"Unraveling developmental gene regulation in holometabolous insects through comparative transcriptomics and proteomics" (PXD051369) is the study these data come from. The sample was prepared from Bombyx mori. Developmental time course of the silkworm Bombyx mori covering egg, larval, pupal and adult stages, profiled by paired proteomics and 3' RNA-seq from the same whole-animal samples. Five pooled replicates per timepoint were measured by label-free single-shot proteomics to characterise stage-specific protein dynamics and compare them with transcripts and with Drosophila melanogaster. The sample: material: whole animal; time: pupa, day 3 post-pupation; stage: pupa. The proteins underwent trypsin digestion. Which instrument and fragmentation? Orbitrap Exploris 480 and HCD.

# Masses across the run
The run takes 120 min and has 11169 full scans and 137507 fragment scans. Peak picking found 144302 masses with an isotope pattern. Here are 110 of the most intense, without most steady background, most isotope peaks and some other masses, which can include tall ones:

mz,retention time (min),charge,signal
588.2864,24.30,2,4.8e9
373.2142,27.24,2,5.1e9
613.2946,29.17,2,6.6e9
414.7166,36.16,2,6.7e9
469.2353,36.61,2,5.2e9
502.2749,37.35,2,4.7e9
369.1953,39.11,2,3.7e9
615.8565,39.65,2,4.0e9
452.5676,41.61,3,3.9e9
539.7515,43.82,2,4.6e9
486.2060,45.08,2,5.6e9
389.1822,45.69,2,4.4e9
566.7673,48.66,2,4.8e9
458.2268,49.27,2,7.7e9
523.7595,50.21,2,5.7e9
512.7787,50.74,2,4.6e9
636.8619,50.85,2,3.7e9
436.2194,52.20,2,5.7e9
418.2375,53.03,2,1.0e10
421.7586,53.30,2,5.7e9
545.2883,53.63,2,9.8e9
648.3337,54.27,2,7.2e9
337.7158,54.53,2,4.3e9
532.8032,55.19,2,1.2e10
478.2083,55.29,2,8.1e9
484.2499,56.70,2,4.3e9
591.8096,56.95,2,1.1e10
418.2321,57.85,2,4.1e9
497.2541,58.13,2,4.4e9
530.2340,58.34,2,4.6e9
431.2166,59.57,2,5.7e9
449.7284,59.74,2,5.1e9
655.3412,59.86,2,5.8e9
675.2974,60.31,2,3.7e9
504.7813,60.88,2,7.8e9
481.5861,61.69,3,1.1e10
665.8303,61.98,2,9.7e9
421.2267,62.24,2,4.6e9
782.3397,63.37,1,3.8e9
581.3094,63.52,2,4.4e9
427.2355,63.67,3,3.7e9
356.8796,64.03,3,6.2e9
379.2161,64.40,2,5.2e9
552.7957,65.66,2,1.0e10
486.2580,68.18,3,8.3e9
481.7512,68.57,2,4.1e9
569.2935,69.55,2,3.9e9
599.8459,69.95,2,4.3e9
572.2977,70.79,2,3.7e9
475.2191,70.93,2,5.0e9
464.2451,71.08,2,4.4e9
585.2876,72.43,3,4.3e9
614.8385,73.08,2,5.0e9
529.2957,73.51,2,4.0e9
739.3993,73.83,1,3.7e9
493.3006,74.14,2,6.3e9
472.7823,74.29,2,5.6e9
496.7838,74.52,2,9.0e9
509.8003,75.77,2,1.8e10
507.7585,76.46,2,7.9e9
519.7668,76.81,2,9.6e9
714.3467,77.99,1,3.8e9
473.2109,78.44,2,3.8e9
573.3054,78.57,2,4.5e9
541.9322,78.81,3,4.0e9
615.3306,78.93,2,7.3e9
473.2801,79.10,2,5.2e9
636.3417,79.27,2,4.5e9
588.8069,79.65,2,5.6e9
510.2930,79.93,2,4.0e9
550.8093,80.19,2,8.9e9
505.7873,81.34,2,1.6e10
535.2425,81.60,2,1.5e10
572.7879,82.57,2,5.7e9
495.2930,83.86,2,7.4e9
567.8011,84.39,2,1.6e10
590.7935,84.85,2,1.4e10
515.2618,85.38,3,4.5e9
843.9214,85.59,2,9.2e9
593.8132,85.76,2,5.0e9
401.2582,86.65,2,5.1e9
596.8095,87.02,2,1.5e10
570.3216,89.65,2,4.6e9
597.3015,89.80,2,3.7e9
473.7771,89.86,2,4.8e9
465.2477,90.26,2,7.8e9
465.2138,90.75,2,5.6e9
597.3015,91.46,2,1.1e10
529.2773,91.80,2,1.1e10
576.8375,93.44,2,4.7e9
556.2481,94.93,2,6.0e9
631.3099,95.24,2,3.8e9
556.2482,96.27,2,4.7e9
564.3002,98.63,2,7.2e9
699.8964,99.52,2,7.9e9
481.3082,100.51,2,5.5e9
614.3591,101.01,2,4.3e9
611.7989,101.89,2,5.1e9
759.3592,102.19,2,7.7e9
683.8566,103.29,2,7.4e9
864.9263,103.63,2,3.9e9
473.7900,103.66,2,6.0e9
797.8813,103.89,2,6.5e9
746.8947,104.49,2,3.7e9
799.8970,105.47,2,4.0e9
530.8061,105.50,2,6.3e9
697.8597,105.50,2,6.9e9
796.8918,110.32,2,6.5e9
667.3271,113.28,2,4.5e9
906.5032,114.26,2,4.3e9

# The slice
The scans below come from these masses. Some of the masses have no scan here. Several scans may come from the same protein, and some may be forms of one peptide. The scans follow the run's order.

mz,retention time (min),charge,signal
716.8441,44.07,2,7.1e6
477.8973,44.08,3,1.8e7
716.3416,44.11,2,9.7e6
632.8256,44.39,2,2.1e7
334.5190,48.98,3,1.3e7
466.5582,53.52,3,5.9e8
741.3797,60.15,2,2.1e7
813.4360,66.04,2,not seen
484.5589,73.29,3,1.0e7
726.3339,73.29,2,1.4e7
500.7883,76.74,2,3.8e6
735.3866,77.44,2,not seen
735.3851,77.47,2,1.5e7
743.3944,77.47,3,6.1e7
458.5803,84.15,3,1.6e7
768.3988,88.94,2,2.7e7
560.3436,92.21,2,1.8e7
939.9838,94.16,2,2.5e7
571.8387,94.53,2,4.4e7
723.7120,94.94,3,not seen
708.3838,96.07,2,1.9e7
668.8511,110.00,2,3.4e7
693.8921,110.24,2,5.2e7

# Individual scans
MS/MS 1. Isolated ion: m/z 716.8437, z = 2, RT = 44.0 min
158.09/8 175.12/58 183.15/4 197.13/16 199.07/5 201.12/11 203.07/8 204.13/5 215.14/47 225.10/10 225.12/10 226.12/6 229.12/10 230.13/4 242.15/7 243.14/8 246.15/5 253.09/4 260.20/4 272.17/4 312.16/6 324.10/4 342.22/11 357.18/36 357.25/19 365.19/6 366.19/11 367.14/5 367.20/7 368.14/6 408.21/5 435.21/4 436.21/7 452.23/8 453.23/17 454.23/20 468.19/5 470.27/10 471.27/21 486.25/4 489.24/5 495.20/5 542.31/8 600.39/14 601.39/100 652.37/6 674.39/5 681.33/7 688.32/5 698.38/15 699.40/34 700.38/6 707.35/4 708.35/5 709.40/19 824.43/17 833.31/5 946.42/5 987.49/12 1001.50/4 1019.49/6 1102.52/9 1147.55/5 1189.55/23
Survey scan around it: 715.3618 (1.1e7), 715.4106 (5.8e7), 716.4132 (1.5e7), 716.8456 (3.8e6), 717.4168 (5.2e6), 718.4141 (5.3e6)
Interpreted peaks: 260.20 -> y2 +LK, 357.25 -> y3 +P, 709.40 -> y7, 824.43 -> y8 +D, 987.49 -> y9 +Y, 1102.52 -> y10 +D, 1189.55 -> y11 +S, 243.14 -> b2 +EL, 225.12 -> b2-H2O, 312.16 -> b3-H2O, 215.14 -> a2
Match: ELSDYDGGTHPLK as its M+1 isotope
Probability: 99%
Source protein: protein-glutamine gamma-glutamyltransferase (A0A8R1WMV4)

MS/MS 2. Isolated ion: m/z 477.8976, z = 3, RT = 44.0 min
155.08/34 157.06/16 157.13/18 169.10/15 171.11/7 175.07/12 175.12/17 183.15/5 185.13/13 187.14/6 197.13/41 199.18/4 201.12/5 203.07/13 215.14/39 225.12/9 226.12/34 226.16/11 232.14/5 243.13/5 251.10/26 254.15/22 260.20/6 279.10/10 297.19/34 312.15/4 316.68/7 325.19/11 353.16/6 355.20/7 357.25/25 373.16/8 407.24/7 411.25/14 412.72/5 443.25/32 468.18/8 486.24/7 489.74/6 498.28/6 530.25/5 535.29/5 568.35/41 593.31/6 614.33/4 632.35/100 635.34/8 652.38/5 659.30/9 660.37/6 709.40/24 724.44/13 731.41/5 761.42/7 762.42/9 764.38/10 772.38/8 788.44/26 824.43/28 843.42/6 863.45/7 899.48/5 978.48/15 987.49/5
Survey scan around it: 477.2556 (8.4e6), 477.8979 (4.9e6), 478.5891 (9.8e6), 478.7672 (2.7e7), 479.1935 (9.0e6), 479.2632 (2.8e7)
Interpreted peaks: 260.20 -> y2 +LK, 357.25 -> y3 +P, 652.38 -> y6 +GTH, 709.40 -> y7 +G, 355.20 -> y7^2+, 824.43 -> y8 +D, 412.72 -> y8^2+, 987.49 -> y9 +Y, 243.13 -> b2 +EL, 225.12 -> b2-H2O, 215.14 -> a2
Match: ELSDYDGGTHPLK
Probability: 99%
Source protein: protein-glutamine gamma-glutamyltransferase (A0A8R1WMV4)
Likely interfering peptide: LGATIDVEHSHVR, charge 3, m/z 478.59; its peaks: 171.11 -> b2, 175.12 -> y1, 411.25 -> y3, 498.28 -> y4, 635.34 -> y5, 764.38 -> y6, 863.45 -> y7, 978.48 -> y8

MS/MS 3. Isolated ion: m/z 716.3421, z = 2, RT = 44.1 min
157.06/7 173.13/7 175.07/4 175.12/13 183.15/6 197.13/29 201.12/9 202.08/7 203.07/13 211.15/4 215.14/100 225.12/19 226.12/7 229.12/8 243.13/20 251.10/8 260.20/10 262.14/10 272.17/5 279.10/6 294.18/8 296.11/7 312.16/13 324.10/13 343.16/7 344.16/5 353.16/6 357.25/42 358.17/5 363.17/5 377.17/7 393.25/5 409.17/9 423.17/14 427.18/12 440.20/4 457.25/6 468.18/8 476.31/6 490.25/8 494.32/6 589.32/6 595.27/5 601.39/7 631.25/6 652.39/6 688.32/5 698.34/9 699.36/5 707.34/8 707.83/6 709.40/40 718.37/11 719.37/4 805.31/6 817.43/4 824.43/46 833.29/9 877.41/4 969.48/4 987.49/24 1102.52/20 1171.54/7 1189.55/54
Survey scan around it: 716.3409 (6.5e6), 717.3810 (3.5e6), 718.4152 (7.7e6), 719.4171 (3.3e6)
The same neutral mass as scan 2, in a different charge state and at about the same time. Recurring here: scan 2's b2, y2, y3, y6, y7, y8 and y9.
Interpreted peaks: 260.20 -> y2 +LK, 357.25 -> y3 +P, 652.39 -> y6 +GTH, 709.40 -> y7 +G, 824.43 -> y8 +D, 987.49 -> y9 +Y, 1102.52 -> y10 +D, 1189.55 -> y11 +S, 243.13 -> b2 +EL, 969.48 -> y9-H2O, 1171.54 -> y11-H2O, 225.12 -> b2-H2O, 312.16 -> b3-H2O, 427.18 -> b4-H2O, 215.14 -> a2, 707.34 -> prec-H2O^2+, 707.83 -> prec-NH3^2+, 173.13 -> internal-LS-CO, 175.07 -> internal-SD-CO, 183.15 -> internal-PL-CO, 201.12 -> internal-LS, 203.07 -> internal-SD, 211.15 -> internal-PL, 251.10 -> internal-DY-CO, 279.10 -> internal-DY, 353.16 -> internal-GGTH
Match: ELSDYDGGTHPLK
Probability: 99%
Source protein: protein-glutamine gamma-glutamyltransferase (A0A8R1WMV4)

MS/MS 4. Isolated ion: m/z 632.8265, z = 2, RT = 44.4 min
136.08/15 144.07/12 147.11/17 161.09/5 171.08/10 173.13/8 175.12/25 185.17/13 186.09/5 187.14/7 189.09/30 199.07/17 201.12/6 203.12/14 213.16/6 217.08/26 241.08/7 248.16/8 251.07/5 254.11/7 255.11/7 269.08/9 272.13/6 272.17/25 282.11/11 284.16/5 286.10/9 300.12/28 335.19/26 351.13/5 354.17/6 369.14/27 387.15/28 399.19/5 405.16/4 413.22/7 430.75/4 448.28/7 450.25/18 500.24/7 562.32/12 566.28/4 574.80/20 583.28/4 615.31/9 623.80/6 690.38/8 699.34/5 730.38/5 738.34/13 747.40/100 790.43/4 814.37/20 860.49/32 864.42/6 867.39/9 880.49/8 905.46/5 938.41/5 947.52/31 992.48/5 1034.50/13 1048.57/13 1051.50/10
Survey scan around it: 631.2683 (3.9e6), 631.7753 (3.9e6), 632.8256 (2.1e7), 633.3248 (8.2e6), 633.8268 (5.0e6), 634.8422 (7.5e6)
Interpreted peaks: 147.11 -> y1 +K, 248.16 -> y2 +T, 335.19 -> y3 +S, 448.28 -> y4 +I, 562.32 -> y5 +N, 690.38 -> y6 +Q, 747.40 -> y7 +G, 860.49 -> y8 +I, 430.75 -> y8^2+, 947.52 -> y9 +S, 1048.57 -> y10 +T, 217.08 -> b2 +DT, 405.16 -> b4 +TS, 730.38 -> y7-NH3, 199.07 -> b2-H2O, 300.12 -> b3-H2O, 387.15 -> b4-H2O, 500.24 -> b5-H2O, 189.09 -> a2, 173.13 -> internal-SI-CO, 186.09 -> internal-GQ, 201.12 -> internal-SI, 413.22 -> internal-IGQN
Match: DTTSIGQNISTK
Probability: 99%
Source protein: protein-glutamine gamma-glutamyltransferase (A0A8R1WMV4)

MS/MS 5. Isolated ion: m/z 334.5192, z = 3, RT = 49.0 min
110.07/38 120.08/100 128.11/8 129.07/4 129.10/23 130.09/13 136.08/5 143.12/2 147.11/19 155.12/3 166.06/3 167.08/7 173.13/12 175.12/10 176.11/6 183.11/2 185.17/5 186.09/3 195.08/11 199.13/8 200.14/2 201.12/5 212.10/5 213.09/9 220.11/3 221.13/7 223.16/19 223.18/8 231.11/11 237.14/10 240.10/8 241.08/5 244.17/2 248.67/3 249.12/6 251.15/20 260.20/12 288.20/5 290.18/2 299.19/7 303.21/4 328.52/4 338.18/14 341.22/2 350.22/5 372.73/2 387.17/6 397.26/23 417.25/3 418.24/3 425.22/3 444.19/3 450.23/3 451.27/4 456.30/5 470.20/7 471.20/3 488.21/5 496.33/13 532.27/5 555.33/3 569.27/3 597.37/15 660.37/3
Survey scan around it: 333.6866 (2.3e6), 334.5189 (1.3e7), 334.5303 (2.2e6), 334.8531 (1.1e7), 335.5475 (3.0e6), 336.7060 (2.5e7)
Interpreted peaks: 147.11 -> y1 +K, 260.20 -> y2 +I, 397.26 -> y3 +H, 199.13 -> y3^2+, 496.33 -> y4 +V, 248.67 -> y4^2+, 597.37 -> y5 +T, 299.19 -> y5^2+, 372.73 -> y6^2+ +F, 129.10 -> y1-H2O, 130.09 -> y1-NH3, 290.18 -> y5-H2O^2+, 240.10 -> b2-H2O, 241.08 -> b2-NH3, 387.17 -> b3-H2O, 488.21 -> b4-H2O, 328.52 -> prec-H2O^3+, 173.13 -> internal-TV-CO, 183.11 -> internal-TV-H2O, 201.12 -> internal-TV, 221.13 -> internal-FT-CO, 223.16 -> internal-HI-CO, 231.11 -> internal-FT-H2O, 237.14 -> internal-VH, 249.12 -> internal-FT, 251.15 -> internal-HI, 338.18 -> internal-TVH, 350.22 -> internal-VHI, 451.27 -> internal-TVHI, 110.07 -> immonium H, 120.08 -> immonium F
Match: QEFTVHIK
Probability: 99%
Source protein: protein-glutamine gamma-glutamyltransferase (A0A8R1WMV4)

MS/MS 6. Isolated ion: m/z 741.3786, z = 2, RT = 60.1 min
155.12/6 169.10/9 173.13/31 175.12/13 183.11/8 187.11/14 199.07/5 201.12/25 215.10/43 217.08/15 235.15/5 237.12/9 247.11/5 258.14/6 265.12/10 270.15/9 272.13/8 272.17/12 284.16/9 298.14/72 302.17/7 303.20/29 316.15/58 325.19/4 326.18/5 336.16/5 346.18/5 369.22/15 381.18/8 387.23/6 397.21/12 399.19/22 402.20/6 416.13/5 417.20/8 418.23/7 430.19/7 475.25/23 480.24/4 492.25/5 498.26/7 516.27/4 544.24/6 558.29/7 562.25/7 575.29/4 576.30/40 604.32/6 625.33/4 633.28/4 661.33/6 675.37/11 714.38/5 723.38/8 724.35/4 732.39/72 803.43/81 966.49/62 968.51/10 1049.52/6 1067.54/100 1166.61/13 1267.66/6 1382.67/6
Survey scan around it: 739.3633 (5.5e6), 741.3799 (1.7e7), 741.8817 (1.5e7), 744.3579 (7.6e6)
Interpreted peaks: 303.20 -> y3 +GVK, 418.23 -> y4 +D, 475.25 -> y5 +G, 576.30 -> y6 +T, 675.37 -> y7 +V, 732.39 -> y8 +G, 803.43 -> y9 +A, 966.49 -> y10 +Y, 1067.54 -> y11 +T, 1166.61 -> y12 +V, 1267.66 -> y13 +T, 215.10 -> b2 +VD, 316.15 -> b3 +T, 516.27 -> b5 +VT, 558.29 -> y6-H2O, 714.38 -> y8-H2O, 1049.52 -> y11-H2O, 625.33 -> y13-H2O^2+, 298.14 -> b3-H2O, 397.21 -> b4-H2O, 498.26 -> b5-H2O, 187.11 -> a2, 173.13 -> internal-TV-CO, 183.11 -> internal-TV-H2O, 199.07 -> internal-DT-H2O, 201.12 -> internal-TV, 217.08 -> internal-DT, 237.12 -> internal-TY-CO, 247.11 -> internal-TY-H2O, 258.14 -> internal-GVT, 265.12 -> internal-TY, 284.16 -> internal-TVT-H2O, 302.17 -> internal-TVT, 336.16 -> internal-TYA, 417.20 -> internal-DTVT
Match: VDTVTYAGVTGDGVK
Probability: 99%
Source protein: protein-glutamine gamma-glutamyltransferase (A0A8R1WMV4)

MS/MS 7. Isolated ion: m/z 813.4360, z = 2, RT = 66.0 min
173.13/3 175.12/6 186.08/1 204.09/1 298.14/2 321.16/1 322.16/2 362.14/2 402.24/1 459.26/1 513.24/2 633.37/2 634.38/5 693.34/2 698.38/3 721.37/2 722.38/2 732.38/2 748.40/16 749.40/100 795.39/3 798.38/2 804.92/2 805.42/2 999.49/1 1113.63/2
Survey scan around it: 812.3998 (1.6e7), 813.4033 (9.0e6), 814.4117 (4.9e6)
Interpreted peaks: 175.12 -> y1 +R, 1113.63 -> y11, 513.24 -> b5, 999.49 -> b11, 804.92 -> prec-NH3^2+, 805.42 -> prec-NH3^2+ M+1
Match: RGPSDGTSAAVPLLER
Probability: 60%
Source protein: protein-glutamine gamma-glutamyltransferase (A0A8R1WMV4), if the peptide is right

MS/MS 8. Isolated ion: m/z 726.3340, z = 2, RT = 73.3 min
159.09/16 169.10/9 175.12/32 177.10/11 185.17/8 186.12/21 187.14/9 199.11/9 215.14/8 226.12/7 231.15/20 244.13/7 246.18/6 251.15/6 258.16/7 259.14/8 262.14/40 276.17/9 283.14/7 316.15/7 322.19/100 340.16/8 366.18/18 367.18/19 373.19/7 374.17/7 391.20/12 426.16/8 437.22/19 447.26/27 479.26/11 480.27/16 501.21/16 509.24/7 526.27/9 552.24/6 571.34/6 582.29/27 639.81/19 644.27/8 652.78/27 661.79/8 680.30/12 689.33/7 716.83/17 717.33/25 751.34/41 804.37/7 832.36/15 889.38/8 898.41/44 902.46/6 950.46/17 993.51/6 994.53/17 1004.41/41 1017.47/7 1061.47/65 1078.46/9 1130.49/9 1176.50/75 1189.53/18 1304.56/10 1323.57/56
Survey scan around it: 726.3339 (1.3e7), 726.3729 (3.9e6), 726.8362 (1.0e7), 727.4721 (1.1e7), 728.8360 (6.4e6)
Interpreted peaks: 175.12 -> y1 +R, 322.19 -> y2 +F, 437.22 -> y3 +D, 552.24 -> y4 +D, 680.30 -> y5 +Q, 751.34 -> y6 +A, 898.41 -> y7 +F, 1061.47 -> y8 +Y, 1176.50 -> y9 +D, 1323.57 -> y10 +F, 276.17 -> b2 +KF, 391.20 -> b3 +D, 1130.49 -> b9, 258.16 -> b2-H2O, 259.14 -> b2-NH3, 373.19 -> b3-H2O, 374.17 -> b3-NH3, 717.33 -> prec-H2O^2+, 426.16 -> internal-FDY
Match: KFDYFAQDDFR
Probability: 99%
Source protein: protein-glutamine gamma-glutamyltransferase (A0A8R1WMV4)

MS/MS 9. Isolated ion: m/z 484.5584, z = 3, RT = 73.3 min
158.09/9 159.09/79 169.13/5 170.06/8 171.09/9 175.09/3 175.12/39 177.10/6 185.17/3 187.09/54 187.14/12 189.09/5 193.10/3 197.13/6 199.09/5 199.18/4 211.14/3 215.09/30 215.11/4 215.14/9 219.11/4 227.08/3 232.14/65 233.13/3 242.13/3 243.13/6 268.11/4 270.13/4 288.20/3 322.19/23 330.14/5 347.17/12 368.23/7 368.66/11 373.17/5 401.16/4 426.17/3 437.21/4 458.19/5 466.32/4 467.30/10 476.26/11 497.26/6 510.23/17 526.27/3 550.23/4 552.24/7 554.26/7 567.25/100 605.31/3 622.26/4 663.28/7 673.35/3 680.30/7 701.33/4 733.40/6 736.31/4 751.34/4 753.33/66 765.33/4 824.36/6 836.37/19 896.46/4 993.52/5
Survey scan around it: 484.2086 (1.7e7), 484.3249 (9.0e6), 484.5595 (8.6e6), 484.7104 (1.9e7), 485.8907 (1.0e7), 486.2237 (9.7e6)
The same neutral mass as scan 8, in a different charge state and at about the same time. Shared peaks include that scan's y1, y2, y3, y4, y5 and y6.
Interpreted peaks: 175.12 -> y1 +R, 322.19 -> y2 +F, 437.21 -> y3 +D, 219.11 -> y3^2+, 552.24 -> y4 +D, 680.30 -> y5 +Q, 751.34 -> y6 +A, 554.26 -> b4, 701.33 -> b5 +F, 158.09 -> y1-NH3, 268.11 -> y4-NH3^2+, 663.28 -> y5-NH3, 526.27 -> a4
Match: KFDYFAQDDFR
Probability: 99%
Source protein: protein-glutamine gamma-glutamyltransferase (A0A8R1WMV4)

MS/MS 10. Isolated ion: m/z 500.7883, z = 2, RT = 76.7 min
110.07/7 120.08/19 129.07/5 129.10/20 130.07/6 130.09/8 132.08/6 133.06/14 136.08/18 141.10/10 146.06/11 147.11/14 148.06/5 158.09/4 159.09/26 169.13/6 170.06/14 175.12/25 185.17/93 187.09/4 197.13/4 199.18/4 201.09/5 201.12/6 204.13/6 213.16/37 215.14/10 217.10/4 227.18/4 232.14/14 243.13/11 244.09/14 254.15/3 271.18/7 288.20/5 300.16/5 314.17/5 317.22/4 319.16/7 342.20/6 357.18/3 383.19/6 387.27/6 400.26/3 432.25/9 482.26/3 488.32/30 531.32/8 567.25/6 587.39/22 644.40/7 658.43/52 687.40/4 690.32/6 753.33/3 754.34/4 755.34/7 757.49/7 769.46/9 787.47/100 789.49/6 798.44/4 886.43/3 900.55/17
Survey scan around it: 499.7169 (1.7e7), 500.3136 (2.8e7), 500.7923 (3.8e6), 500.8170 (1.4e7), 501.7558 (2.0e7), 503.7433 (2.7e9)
Interpreted peaks: 147.11 -> y1 +K, 319.16 -> y3 +GD, 432.25 -> y4 +L, 531.32 -> y5 +V, 644.40 -> y6 +L, 757.49 -> y7 +L, 244.09 -> b2 +DQ, 357.18 -> b3 +L, 129.10 -> y1-H2O, 130.09 -> y1-NH3
Match: DQLLVLGDK
Probability: 90%
Source protein: Pseudouridine-5'-phosphatase (A0A8R2ANG6)
Likely interfering peptide: VLEAVTVLR, charge 2, m/z 500.31; its peaks: 175.12 -> y1, 213.16 -> b2, 288.20 -> y2, 342.20 -> b3, 387.27 -> y3, 488.32 -> y4, 587.39 -> y5, 658.43 -> y6, 787.47 -> y7, 900.55 -> y8

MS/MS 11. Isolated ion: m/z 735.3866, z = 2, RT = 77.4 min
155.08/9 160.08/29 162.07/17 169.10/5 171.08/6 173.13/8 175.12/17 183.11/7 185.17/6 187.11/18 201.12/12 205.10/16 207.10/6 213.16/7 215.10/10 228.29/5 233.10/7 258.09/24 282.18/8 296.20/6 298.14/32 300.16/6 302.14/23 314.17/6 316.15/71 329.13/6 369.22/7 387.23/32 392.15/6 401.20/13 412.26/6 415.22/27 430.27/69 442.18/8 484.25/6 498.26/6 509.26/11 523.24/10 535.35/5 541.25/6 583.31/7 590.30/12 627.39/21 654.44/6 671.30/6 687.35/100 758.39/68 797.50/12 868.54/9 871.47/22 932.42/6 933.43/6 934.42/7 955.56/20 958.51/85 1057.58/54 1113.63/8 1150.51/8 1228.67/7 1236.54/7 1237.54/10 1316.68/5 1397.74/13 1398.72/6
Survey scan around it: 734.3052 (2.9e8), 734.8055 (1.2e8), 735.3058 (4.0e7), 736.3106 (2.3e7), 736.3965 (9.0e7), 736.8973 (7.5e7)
Interpreted peaks: 175.12 -> y1 +R, 627.39 -> y5, 797.50 -> y7 +AV, 868.54 -> y8 +A, 955.56 -> y9 +S, 1113.63 -> y11 +GT, 1228.67 -> y12 +D, 155.08 -> b2 +GP
Match: GPSDGTSAAVPLLER
Probability: 90%
Source protein: protein-glutamine gamma-glutamyltransferase (A0A8R1WMV4)

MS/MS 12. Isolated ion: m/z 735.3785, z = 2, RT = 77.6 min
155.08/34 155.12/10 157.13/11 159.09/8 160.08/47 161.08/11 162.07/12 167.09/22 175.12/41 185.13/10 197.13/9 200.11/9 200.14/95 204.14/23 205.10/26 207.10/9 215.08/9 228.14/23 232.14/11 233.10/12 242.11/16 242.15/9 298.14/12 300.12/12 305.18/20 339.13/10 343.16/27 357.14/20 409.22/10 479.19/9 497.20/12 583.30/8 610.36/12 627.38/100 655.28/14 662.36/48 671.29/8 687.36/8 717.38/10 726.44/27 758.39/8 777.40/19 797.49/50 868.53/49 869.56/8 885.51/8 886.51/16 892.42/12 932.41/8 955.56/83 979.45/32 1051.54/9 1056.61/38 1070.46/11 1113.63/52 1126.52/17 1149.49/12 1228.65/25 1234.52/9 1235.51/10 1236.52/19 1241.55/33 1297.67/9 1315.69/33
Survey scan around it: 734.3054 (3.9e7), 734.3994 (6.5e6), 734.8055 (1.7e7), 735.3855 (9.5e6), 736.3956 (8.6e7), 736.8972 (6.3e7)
Same precursor as scan 11 and at about the same time. The peaks in common include that scan's b2, y1, y5, y7, y8, y9, y11 and y12.
Interpreted peaks: 175.12 -> y1 +R, 627.38 -> y5, 797.49 -> y7 +AV, 868.53 -> y8 +A, 955.56 -> y9 +S, 1056.61 -> y10 +T, 1113.63 -> y11 +G, 1228.65 -> y12 +D, 1315.69 -> y13 +S, 155.08 -> b2 +GP, 242.11 -> b3 +S, 357.14 -> b4 +D, 610.36 -> y5-NH3, 1297.67 -> y13-H2O, 339.13 -> b4-H2O, 497.20 -> b6-H2O, 197.13 -> internal-VP, 242.15 -> internal-AAV, 300.12 -> internal-PSD
Match: GPSDGTSAAVPLLER
Probability: 90%
Source protein: protein-glutamine gamma-glutamyltransferase (A0A8R1WMV4)

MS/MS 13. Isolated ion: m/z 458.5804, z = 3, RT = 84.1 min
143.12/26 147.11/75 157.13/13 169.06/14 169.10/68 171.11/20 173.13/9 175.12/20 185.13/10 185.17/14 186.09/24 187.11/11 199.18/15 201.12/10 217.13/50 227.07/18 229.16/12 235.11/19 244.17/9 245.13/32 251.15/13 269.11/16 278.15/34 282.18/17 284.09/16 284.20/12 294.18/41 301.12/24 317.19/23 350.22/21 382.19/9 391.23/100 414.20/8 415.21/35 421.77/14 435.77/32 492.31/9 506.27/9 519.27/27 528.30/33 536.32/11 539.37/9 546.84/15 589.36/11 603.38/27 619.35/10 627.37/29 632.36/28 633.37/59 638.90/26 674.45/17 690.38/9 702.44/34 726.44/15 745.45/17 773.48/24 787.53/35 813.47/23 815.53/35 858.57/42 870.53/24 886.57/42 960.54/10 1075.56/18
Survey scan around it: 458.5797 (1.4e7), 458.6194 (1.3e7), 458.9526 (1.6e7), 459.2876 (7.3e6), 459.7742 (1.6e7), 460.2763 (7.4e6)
Interpreted peaks: 147.11 -> y1 +K, 278.15 -> y2 +M, 415.21 -> y3 +H, 528.30 -> y4 +L, 627.37 -> y5 +V, 726.44 -> y6 +V, 813.47 -> y7 +S, 960.54 -> y8 +F, 1075.56 -> y9 +D, 171.11 -> b2 +IG, 414.20 -> b4 +QD, 143.12 -> a2, 301.12 -> internal-GQD, 350.22 -> internal-VLH, 382.19 -> internal-LHM
Match: IGQDFSVVLHMK
Probability: 99%
Source protein: protein-glutamine gamma-glutamyltransferase (A0A8R1WMV4)

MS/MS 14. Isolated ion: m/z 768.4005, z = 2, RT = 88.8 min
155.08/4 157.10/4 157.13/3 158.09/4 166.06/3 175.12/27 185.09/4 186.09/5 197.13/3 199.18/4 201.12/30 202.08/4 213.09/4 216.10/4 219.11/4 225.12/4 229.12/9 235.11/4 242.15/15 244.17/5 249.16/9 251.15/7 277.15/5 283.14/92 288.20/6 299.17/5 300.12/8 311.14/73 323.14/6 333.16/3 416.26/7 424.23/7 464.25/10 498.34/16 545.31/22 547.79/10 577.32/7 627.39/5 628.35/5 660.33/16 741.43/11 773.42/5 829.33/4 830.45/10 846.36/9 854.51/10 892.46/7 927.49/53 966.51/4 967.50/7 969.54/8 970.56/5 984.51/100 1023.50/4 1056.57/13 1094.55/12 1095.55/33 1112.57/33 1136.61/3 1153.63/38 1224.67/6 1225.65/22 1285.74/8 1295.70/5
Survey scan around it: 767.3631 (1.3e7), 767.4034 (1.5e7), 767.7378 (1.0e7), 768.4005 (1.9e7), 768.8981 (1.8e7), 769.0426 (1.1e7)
Interpreted peaks: 175.12 -> y1 +R, 288.20 -> y2 +L, 416.26 -> y3 +Q, 545.31 -> y4 +E, 660.33 -> y5 +D, 773.42 -> y6 +L, 927.49 -> y8 +PG, 464.25 -> y8^2+, 984.51 -> y9 +G, 1112.57 -> y10 +Q, 1225.65 -> y11 +I, 311.14 -> b2 +FY, 424.23 -> b3 +I, 158.09 -> y1-NH3, 966.51 -> y9-H2O, 967.50 -> y9-NH3, 1094.55 -> y10-H2O, 1095.55 -> y10-NH3, 547.79 -> y10-H2O^2+, 283.14 -> a2, 155.08 -> internal-GP, 186.09 -> internal-QG, 201.12 -> internal-LD-CO, 229.12 -> internal-LD, 242.15 -> internal-IQ, 249.16 -> internal-YI-CO, 277.15 -> internal-YI, 299.17 -> internal-IQG
Match: FYIQGPGLDEQLR
Probability: 99%
Source protein: protein-glutamine gamma-glutamyltransferase (A0A8R1WMV4)

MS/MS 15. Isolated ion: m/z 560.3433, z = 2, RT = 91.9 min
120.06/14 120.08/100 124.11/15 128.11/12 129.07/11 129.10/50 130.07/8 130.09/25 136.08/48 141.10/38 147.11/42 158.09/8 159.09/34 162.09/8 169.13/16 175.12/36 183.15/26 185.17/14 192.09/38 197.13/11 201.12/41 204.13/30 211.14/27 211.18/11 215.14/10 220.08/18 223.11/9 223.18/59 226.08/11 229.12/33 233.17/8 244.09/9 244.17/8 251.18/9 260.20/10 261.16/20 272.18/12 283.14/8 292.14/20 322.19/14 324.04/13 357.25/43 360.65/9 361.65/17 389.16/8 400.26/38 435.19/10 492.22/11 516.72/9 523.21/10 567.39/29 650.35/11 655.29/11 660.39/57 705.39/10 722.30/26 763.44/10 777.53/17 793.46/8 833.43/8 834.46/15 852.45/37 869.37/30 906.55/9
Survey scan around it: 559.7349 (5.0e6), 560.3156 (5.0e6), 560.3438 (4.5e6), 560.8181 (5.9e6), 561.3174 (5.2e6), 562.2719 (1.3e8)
Interpreted peaks: 147.11 -> y1 +K, 260.20 -> y2 +L, 357.25 -> y3 +P, 567.39 -> y5 +PI, 777.53 -> y7 +PL, 229.12 -> b2 +VE, 650.35 -> b6, 763.44 -> b7 +I, 129.10 -> y1-H2O, 130.09 -> y1-NH3, 201.12 -> a2
Match: VENPLPIPLK
Probability: 99%
Source protein: protein-glutamine gamma-glutamyltransferase (A0A8R1WMV4)

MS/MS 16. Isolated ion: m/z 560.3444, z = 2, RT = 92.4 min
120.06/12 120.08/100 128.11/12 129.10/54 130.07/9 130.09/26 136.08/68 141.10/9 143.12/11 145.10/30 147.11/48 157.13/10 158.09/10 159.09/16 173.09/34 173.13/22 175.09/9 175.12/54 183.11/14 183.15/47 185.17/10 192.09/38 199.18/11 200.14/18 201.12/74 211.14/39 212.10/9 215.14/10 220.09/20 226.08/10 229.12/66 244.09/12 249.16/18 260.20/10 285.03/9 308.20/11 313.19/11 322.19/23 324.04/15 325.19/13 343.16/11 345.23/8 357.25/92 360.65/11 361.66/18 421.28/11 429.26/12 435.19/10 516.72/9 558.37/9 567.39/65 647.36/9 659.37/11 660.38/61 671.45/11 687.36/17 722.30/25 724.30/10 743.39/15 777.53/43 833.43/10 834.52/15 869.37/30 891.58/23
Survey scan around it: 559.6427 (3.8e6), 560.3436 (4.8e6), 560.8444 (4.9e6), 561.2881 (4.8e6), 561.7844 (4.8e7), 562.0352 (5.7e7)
The same precursor as scan 15. Recurring here: scan 15's b2, y1, y2, y3, y5 and y7.
Interpreted peaks: 147.11 -> y1 +K, 260.20 -> y2 +L, 357.25 -> y3 +P, 567.39 -> y5 +PI, 777.53 -> y7 +PL, 891.58 -> y8 +N, 229.12 -> b2 +VE, 343.16 -> b3 +N, 129.10 -> y1-H2O, 130.09 -> y1-NH3, 201.12 -> a2, 308.20 -> internal-PLP, 325.19 -> internal-NPL, 421.28 -> internal-PLPI
Match: VENPLPIPLK
Probability: 99%
Source protein: protein-glutamine gamma-glutamyltransferase (A0A8R1WMV4)

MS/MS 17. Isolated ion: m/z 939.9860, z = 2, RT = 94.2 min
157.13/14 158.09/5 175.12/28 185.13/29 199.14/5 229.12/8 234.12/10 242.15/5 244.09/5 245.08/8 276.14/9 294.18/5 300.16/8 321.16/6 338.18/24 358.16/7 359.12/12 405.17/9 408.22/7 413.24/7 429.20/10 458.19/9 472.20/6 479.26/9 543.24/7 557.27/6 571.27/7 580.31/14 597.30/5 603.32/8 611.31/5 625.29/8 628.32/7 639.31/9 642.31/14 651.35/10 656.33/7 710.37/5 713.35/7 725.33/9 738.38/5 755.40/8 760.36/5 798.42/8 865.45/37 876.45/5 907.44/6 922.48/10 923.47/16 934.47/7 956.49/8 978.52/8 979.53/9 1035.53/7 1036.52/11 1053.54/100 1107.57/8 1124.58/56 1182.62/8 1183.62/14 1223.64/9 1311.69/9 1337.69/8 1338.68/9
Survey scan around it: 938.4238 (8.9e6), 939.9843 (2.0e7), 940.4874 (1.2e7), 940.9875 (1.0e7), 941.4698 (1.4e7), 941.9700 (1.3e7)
Interpreted peaks: 294.18 -> y2 +FK, 408.22 -> y3 +N, 479.26 -> y4 +A, 580.31 -> y5 +T, 651.35 -> y6 +A, 798.42 -> y7 +F, 956.49 -> y9 +GT, 1053.54 -> y10 +P, 1124.58 -> y11 +A, 1223.64 -> y12 +V, 1337.69 -> y13 +N, 185.13 -> b2 +IA, 413.24 -> b4 +LD, 656.33 -> b6 +EN, 755.40 -> b7 +V, 1035.53 -> y10-H2O, 1036.52 -> y10-NH3, 603.32 -> y12-H2O^2+, 639.31 -> b6-NH3, 738.38 -> b7-NH3, 157.13 -> a2, 229.12 -> internal-LD, 244.09 -> internal-EN, 245.08 -> internal-DE, 300.16 -> internal-ALD, 358.16 -> internal-LDE, 359.12 -> internal-DEN, 429.20 -> internal-ALDE, 458.19 -> internal-DENV, 472.20 -> internal-LDEN, 1338.68 -> y13 M+1
Match: IALDENVAPGTFATANFK
Probability: 99%
Source protein: protein-glutamine gamma-glutamyltransferase (A0A8R1WMV4)

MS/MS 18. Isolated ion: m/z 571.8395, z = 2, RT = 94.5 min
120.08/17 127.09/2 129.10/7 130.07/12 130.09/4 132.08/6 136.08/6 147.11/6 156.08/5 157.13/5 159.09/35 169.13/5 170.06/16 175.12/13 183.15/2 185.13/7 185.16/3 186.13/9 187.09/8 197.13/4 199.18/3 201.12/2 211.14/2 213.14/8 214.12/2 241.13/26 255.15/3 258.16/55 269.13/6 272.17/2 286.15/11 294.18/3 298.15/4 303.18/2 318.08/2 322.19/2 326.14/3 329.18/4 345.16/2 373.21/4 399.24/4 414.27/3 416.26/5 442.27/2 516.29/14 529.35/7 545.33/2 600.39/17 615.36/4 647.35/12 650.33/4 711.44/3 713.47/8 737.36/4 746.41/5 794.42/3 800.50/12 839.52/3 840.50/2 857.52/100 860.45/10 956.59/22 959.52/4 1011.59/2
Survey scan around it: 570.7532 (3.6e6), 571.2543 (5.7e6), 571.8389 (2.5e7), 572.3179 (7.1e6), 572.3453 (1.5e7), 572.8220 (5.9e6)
Interpreted peaks: 175.12 -> y1 +R, 303.18 -> y2 +Q, 416.26 -> y3 +L, 529.35 -> y4 +I, 600.39 -> y5 +A, 713.47 -> y6 +L, 800.50 -> y7 +S, 857.52 -> y8 +G, 956.59 -> y9 +V, 286.15 -> b2 +WV, 840.50 -> b8, 399.24 -> y3-NH3, 839.52 -> y8-H2O, 258.16 -> a2, 157.13 -> internal-LA-CO, 185.13 -> internal-LA, 201.12 -> internal-SL, 329.18 -> internal-GSLA, 159.09 -> immonium W
Match: WVGSLAILQR
Probability: 99%
Source protein: protein-glutamine gamma-glutamyltransferase (A0A8R1WMV4)

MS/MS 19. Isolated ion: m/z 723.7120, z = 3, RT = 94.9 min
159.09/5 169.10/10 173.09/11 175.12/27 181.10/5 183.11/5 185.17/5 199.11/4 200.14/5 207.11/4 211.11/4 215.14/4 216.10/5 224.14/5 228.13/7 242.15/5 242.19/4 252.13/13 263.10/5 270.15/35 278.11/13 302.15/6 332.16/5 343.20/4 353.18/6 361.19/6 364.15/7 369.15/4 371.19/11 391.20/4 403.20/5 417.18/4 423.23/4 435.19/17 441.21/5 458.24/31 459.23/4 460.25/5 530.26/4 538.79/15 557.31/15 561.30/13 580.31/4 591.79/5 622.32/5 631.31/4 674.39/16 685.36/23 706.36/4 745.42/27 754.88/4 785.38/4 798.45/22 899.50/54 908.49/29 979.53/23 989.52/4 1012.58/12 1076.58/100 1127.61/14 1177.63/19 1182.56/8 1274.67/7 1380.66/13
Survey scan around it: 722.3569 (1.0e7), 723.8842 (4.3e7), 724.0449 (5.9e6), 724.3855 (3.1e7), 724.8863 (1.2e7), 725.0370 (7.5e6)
Interpreted peaks: 423.23 -> y3 +FEK, 622.32 -> y5 +AQ, 785.38 -> y6 +Y, 1182.56 -> y9 +PWN, 591.79 -> y9^2+, 1380.66 -> y11 +PT, 754.88 -> y12^2+ +K, 441.21 -> y7-H2O^2+, 302.15 -> b3-H2O, 417.18 -> b4-NH3, 530.26 -> b5-NH3, 159.09 -> immonium W
Match: GVYNIIKPTPWNYAQFEK as its M+1 isotope
Probability: 70%
Next best: GVYN[+0.9840]IIKPTPWNYAQFEK (prob. 15%)
The extra dalton could be deamidation or an isotope peak.
Source protein: protein-glutamine gamma-glutamyltransferase (A0A8R1WMV4)

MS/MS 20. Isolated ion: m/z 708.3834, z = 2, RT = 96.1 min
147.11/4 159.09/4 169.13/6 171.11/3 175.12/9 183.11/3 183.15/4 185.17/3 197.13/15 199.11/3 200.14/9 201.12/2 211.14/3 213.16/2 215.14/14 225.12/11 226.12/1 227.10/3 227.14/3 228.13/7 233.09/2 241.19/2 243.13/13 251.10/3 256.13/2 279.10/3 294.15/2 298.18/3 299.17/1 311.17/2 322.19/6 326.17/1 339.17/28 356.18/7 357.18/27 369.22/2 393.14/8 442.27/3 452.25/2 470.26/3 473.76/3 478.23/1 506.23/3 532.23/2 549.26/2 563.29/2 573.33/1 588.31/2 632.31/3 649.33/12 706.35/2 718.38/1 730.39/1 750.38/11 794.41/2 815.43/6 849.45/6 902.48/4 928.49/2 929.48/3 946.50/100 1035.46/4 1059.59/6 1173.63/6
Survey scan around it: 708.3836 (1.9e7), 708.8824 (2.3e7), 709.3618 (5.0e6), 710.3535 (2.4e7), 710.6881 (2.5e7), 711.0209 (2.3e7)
Interpreted peaks: 175.12 -> y1 +R, 322.19 -> y2 +F, 649.33 -> y5 +PTE, 750.38 -> y6 +T, 849.45 -> y7 +V, 946.50 -> y8 +P, 473.76 -> y8^2+, 1059.59 -> y9 +L, 1173.63 -> y10 +N, 243.13 -> b2 +EL, 357.18 -> b3 +N, 470.26 -> b4 +L, 632.31 -> y5-NH3, 928.49 -> y8-H2O, 929.48 -> y8-NH3, 225.12 -> b2-H2O, 339.17 -> b3-H2O, 452.25 -> b4-H2O, 215.14 -> a2, 442.27 -> a4, 169.13 -> internal-PV-CO, 171.11 -> internal-TP-CO, 183.11 -> internal-VT-H2O, 183.15 -> internal-LP-CO, 197.13 -> internal-PV, 199.11 -> internal-TP, 200.14 -> internal-LN-CO, 201.12 -> internal-VT, 211.14 -> internal-LP, 228.13 -> internal-LN, 298.18 -> internal-PVT
Match: ELNLPVTPTEFR
Probability: 99%
Source protein: Pseudouridine-5'-phosphatase (A0A8R2ANG6)

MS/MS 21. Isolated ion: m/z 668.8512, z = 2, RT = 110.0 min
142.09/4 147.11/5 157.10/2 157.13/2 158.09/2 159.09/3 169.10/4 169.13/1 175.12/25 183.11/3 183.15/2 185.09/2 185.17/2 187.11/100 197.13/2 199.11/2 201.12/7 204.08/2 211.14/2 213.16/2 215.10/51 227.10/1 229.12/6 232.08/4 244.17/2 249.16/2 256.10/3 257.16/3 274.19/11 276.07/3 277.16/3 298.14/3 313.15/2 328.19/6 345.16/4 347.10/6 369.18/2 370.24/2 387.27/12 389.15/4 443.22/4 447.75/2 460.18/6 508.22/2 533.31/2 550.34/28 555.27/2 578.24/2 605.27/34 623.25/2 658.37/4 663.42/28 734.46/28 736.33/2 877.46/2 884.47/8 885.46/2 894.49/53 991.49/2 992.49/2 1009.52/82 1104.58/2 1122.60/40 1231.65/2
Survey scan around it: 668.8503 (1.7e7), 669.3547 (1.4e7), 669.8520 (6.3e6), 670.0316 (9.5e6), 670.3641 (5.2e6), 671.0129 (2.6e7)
Interpreted peaks: 175.12 -> y1 +R, 274.19 -> y2 +V, 387.27 -> y3 +L, 550.34 -> y4 +Y, 663.42 -> y5 +L, 734.46 -> y6 +A, 894.49 -> y7 +C[+57.0215], 447.75 -> y7^2+, 1009.52 -> y8 +D, 1122.60 -> y9 +L, 215.10 -> b2 +DV, 328.19 -> b3 +L, 443.22 -> b4 +D, 158.09 -> y1-NH3, 257.16 -> y2-NH3, 370.24 -> y3-NH3, 533.31 -> y4-NH3, 877.46 -> y7-NH3, 992.49 -> y8-NH3, 187.11 -> a2, 185.17 -> internal-VL-CO, 201.12 -> internal-LD-CO, 204.08 -> internal-C[+57.0215]A-CO, 213.16 -> internal-VL, 229.12 -> internal-LD, 232.08 -> internal-C[+57.0215]A, 249.16 -> internal-LY-CO, 276.07 -> internal-DC[+57.0215], 277.16 -> internal-LY, 345.16 -> internal-C[+57.0215]AL, 347.10 -> internal-DC[+57.0215]A, 460.18 -> internal-LDC[+57.0215]A
Match: DVLDC[+57.0215]ALYLVR
Probability: 99%
Source protein: protein-glutamine gamma-glutamyltransferase (A0A8R1WMV4)

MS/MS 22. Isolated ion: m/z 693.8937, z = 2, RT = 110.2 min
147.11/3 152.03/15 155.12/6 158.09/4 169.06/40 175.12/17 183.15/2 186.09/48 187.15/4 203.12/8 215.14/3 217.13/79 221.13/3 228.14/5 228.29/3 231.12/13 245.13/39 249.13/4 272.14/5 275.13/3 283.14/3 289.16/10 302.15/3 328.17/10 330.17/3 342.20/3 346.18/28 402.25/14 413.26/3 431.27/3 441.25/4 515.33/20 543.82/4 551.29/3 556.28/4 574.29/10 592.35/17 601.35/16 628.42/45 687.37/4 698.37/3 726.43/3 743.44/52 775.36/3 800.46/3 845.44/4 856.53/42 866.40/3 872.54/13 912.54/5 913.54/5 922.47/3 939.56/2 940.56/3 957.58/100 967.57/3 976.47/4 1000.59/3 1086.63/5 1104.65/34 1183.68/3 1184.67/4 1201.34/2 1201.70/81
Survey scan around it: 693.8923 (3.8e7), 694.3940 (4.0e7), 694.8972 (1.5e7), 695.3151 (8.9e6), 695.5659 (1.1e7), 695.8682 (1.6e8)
Interpreted peaks: 175.12 -> y1 +R, 289.16 -> y2 +N, 402.25 -> y3 +L, 515.33 -> y4 +L, 628.42 -> y5 +L, 743.44 -> y6 +D, 856.53 -> y7 +L, 957.58 -> y8 +T, 1104.65 -> y9 +F, 1201.70 -> y10 +P, 601.35 -> y10^2+, 186.09 -> b2 +GQ, 283.14 -> b3 +P, 272.14 -> y2-NH3, 939.56 -> y8-H2O, 1086.63 -> y9-H2O, 543.82 -> y9-H2O^2+, 1183.68 -> y10-H2O, 1184.67 -> y10-NH3, 592.35 -> y10-H2O^2+, 169.06 -> b2-NH3, 158.09 -> a2, 187.15 -> internal-TL-CO, 215.14 -> internal-TL, 217.13 -> internal-PF-CO, 221.13 -> internal-FT-CO, 228.14 -> internal-LN, 245.13 -> internal-PF, 249.13 -> internal-FT, 328.17 -> internal-PFT-H2O, 330.17 -> internal-TLD, 342.20 -> internal-LDL, 346.18 -> internal-PFT, 574.29 -> internal-PFTLD, 687.37 -> internal-PFTLDL
Match: GQPFTLDLLLNR
Probability: 99%
Source protein: protein-glutamine gamma-glutamyltransferase (A0A8R1WMV4)

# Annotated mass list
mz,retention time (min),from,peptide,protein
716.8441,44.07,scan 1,ELSDYDGGTHPLK as its M+1 isotope,protein-glutamine gamma-glutamyltransferase (A0A8R1WMV4)
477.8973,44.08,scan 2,ELSDYDGGTHPLK,protein-glutamine gamma-glutamyltransferase (A0A8R1WMV4)
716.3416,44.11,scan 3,ELSDYDGGTHPLK,protein-glutamine gamma-glutamyltransferase (A0A8R1WMV4)
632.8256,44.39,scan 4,DTTSIGQNISTK,protein-glutamine gamma-glutamyltransferase (A0A8R1WMV4)
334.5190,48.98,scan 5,QEFTVHIK,protein-glutamine gamma-glutamyltransferase (A0A8R1WMV4)
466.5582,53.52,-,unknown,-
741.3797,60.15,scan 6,VDTVTYAGVTGDGVK,protein-glutamine gamma-glutamyltransferase (A0A8R1WMV4)
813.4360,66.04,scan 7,RGPSDGTSAAVPLLER (uncertain),"protein-glutamine gamma-glutamyltransferase (A0A8R1WMV4), if the peptide is right"
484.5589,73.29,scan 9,KFDYFAQDDFR,protein-glutamine gamma-glutamyltransferase (A0A8R1WMV4)
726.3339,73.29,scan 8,KFDYFAQDDFR,protein-glutamine gamma-glutamyltransferase (A0A8R1WMV4)
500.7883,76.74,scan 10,DQLLVLGDK,Pseudouridine-5'-phosphatase (A0A8R2ANG6)
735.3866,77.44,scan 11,GPSDGTSAAVPLLER,protein-glutamine gamma-glutamyltransferase (A0A8R1WMV4)
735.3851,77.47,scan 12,GPSDGTSAAVPLLER,protein-glutamine gamma-glutamyltransferase (A0A8R1WMV4)
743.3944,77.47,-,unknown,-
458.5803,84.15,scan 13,IGQDFSVVLHMK,protein-glutamine gamma-glutamyltransferase (A0A8R1WMV4)
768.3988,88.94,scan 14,FYIQGPGLDEQLR,protein-glutamine gamma-glutamyltransferase (A0A8R1WMV4)
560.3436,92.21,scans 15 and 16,VENPLPIPLK,protein-glutamine gamma-glutamyltransferase (A0A8R1WMV4)
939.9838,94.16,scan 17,IALDENVAPGTFATANFK,protein-glutamine gamma-glutamyltransferase (A0A8R1WMV4)
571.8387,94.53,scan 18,WVGSLAILQR,protein-glutamine gamma-glutamyltransferase (A0A8R1WMV4)
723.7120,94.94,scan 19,GVYNIIKPTPWNYAQFEK as its M+1 isotope (uncertain),protein-glutamine gamma-glutamyltransferase (A0A8R1WMV4)
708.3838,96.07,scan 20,ELNLPVTPTEFR,Pseudouridine-5'-phosphatase (A0A8R2ANG6)
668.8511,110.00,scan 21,DVLDC[+57.0215]ALYLVR,protein-glutamine gamma-glutamyltransferase (A0A8R1WMV4)
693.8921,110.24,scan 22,GQPFTLDLLLNR,protein-glutamine gamma-glutamyltransferase (A0A8R1WMV4)

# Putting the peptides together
- Scans 1, 2, 3, 4, 5, 6, 8, 9, 11, 12, 13, 14, 15, 16, 17, 18, 19, 21 and 22: 14 peptides of protein-glutamine gamma-glutamyltransferase (A0A8R1WMV4). These scans cover residues 90-101, 123-137, 229-257, 297-319, 475-486, 548-559, 575-589, 636-646, 664-681 and 685-715 of its 764 residues. Scan 7 may belong here too.
- Scans 10 and 20: 2 peptides of Pseudouridine-5'-phosphatase (A0A8R2ANG6). These scans cover residues 85-105 of its 249 residues.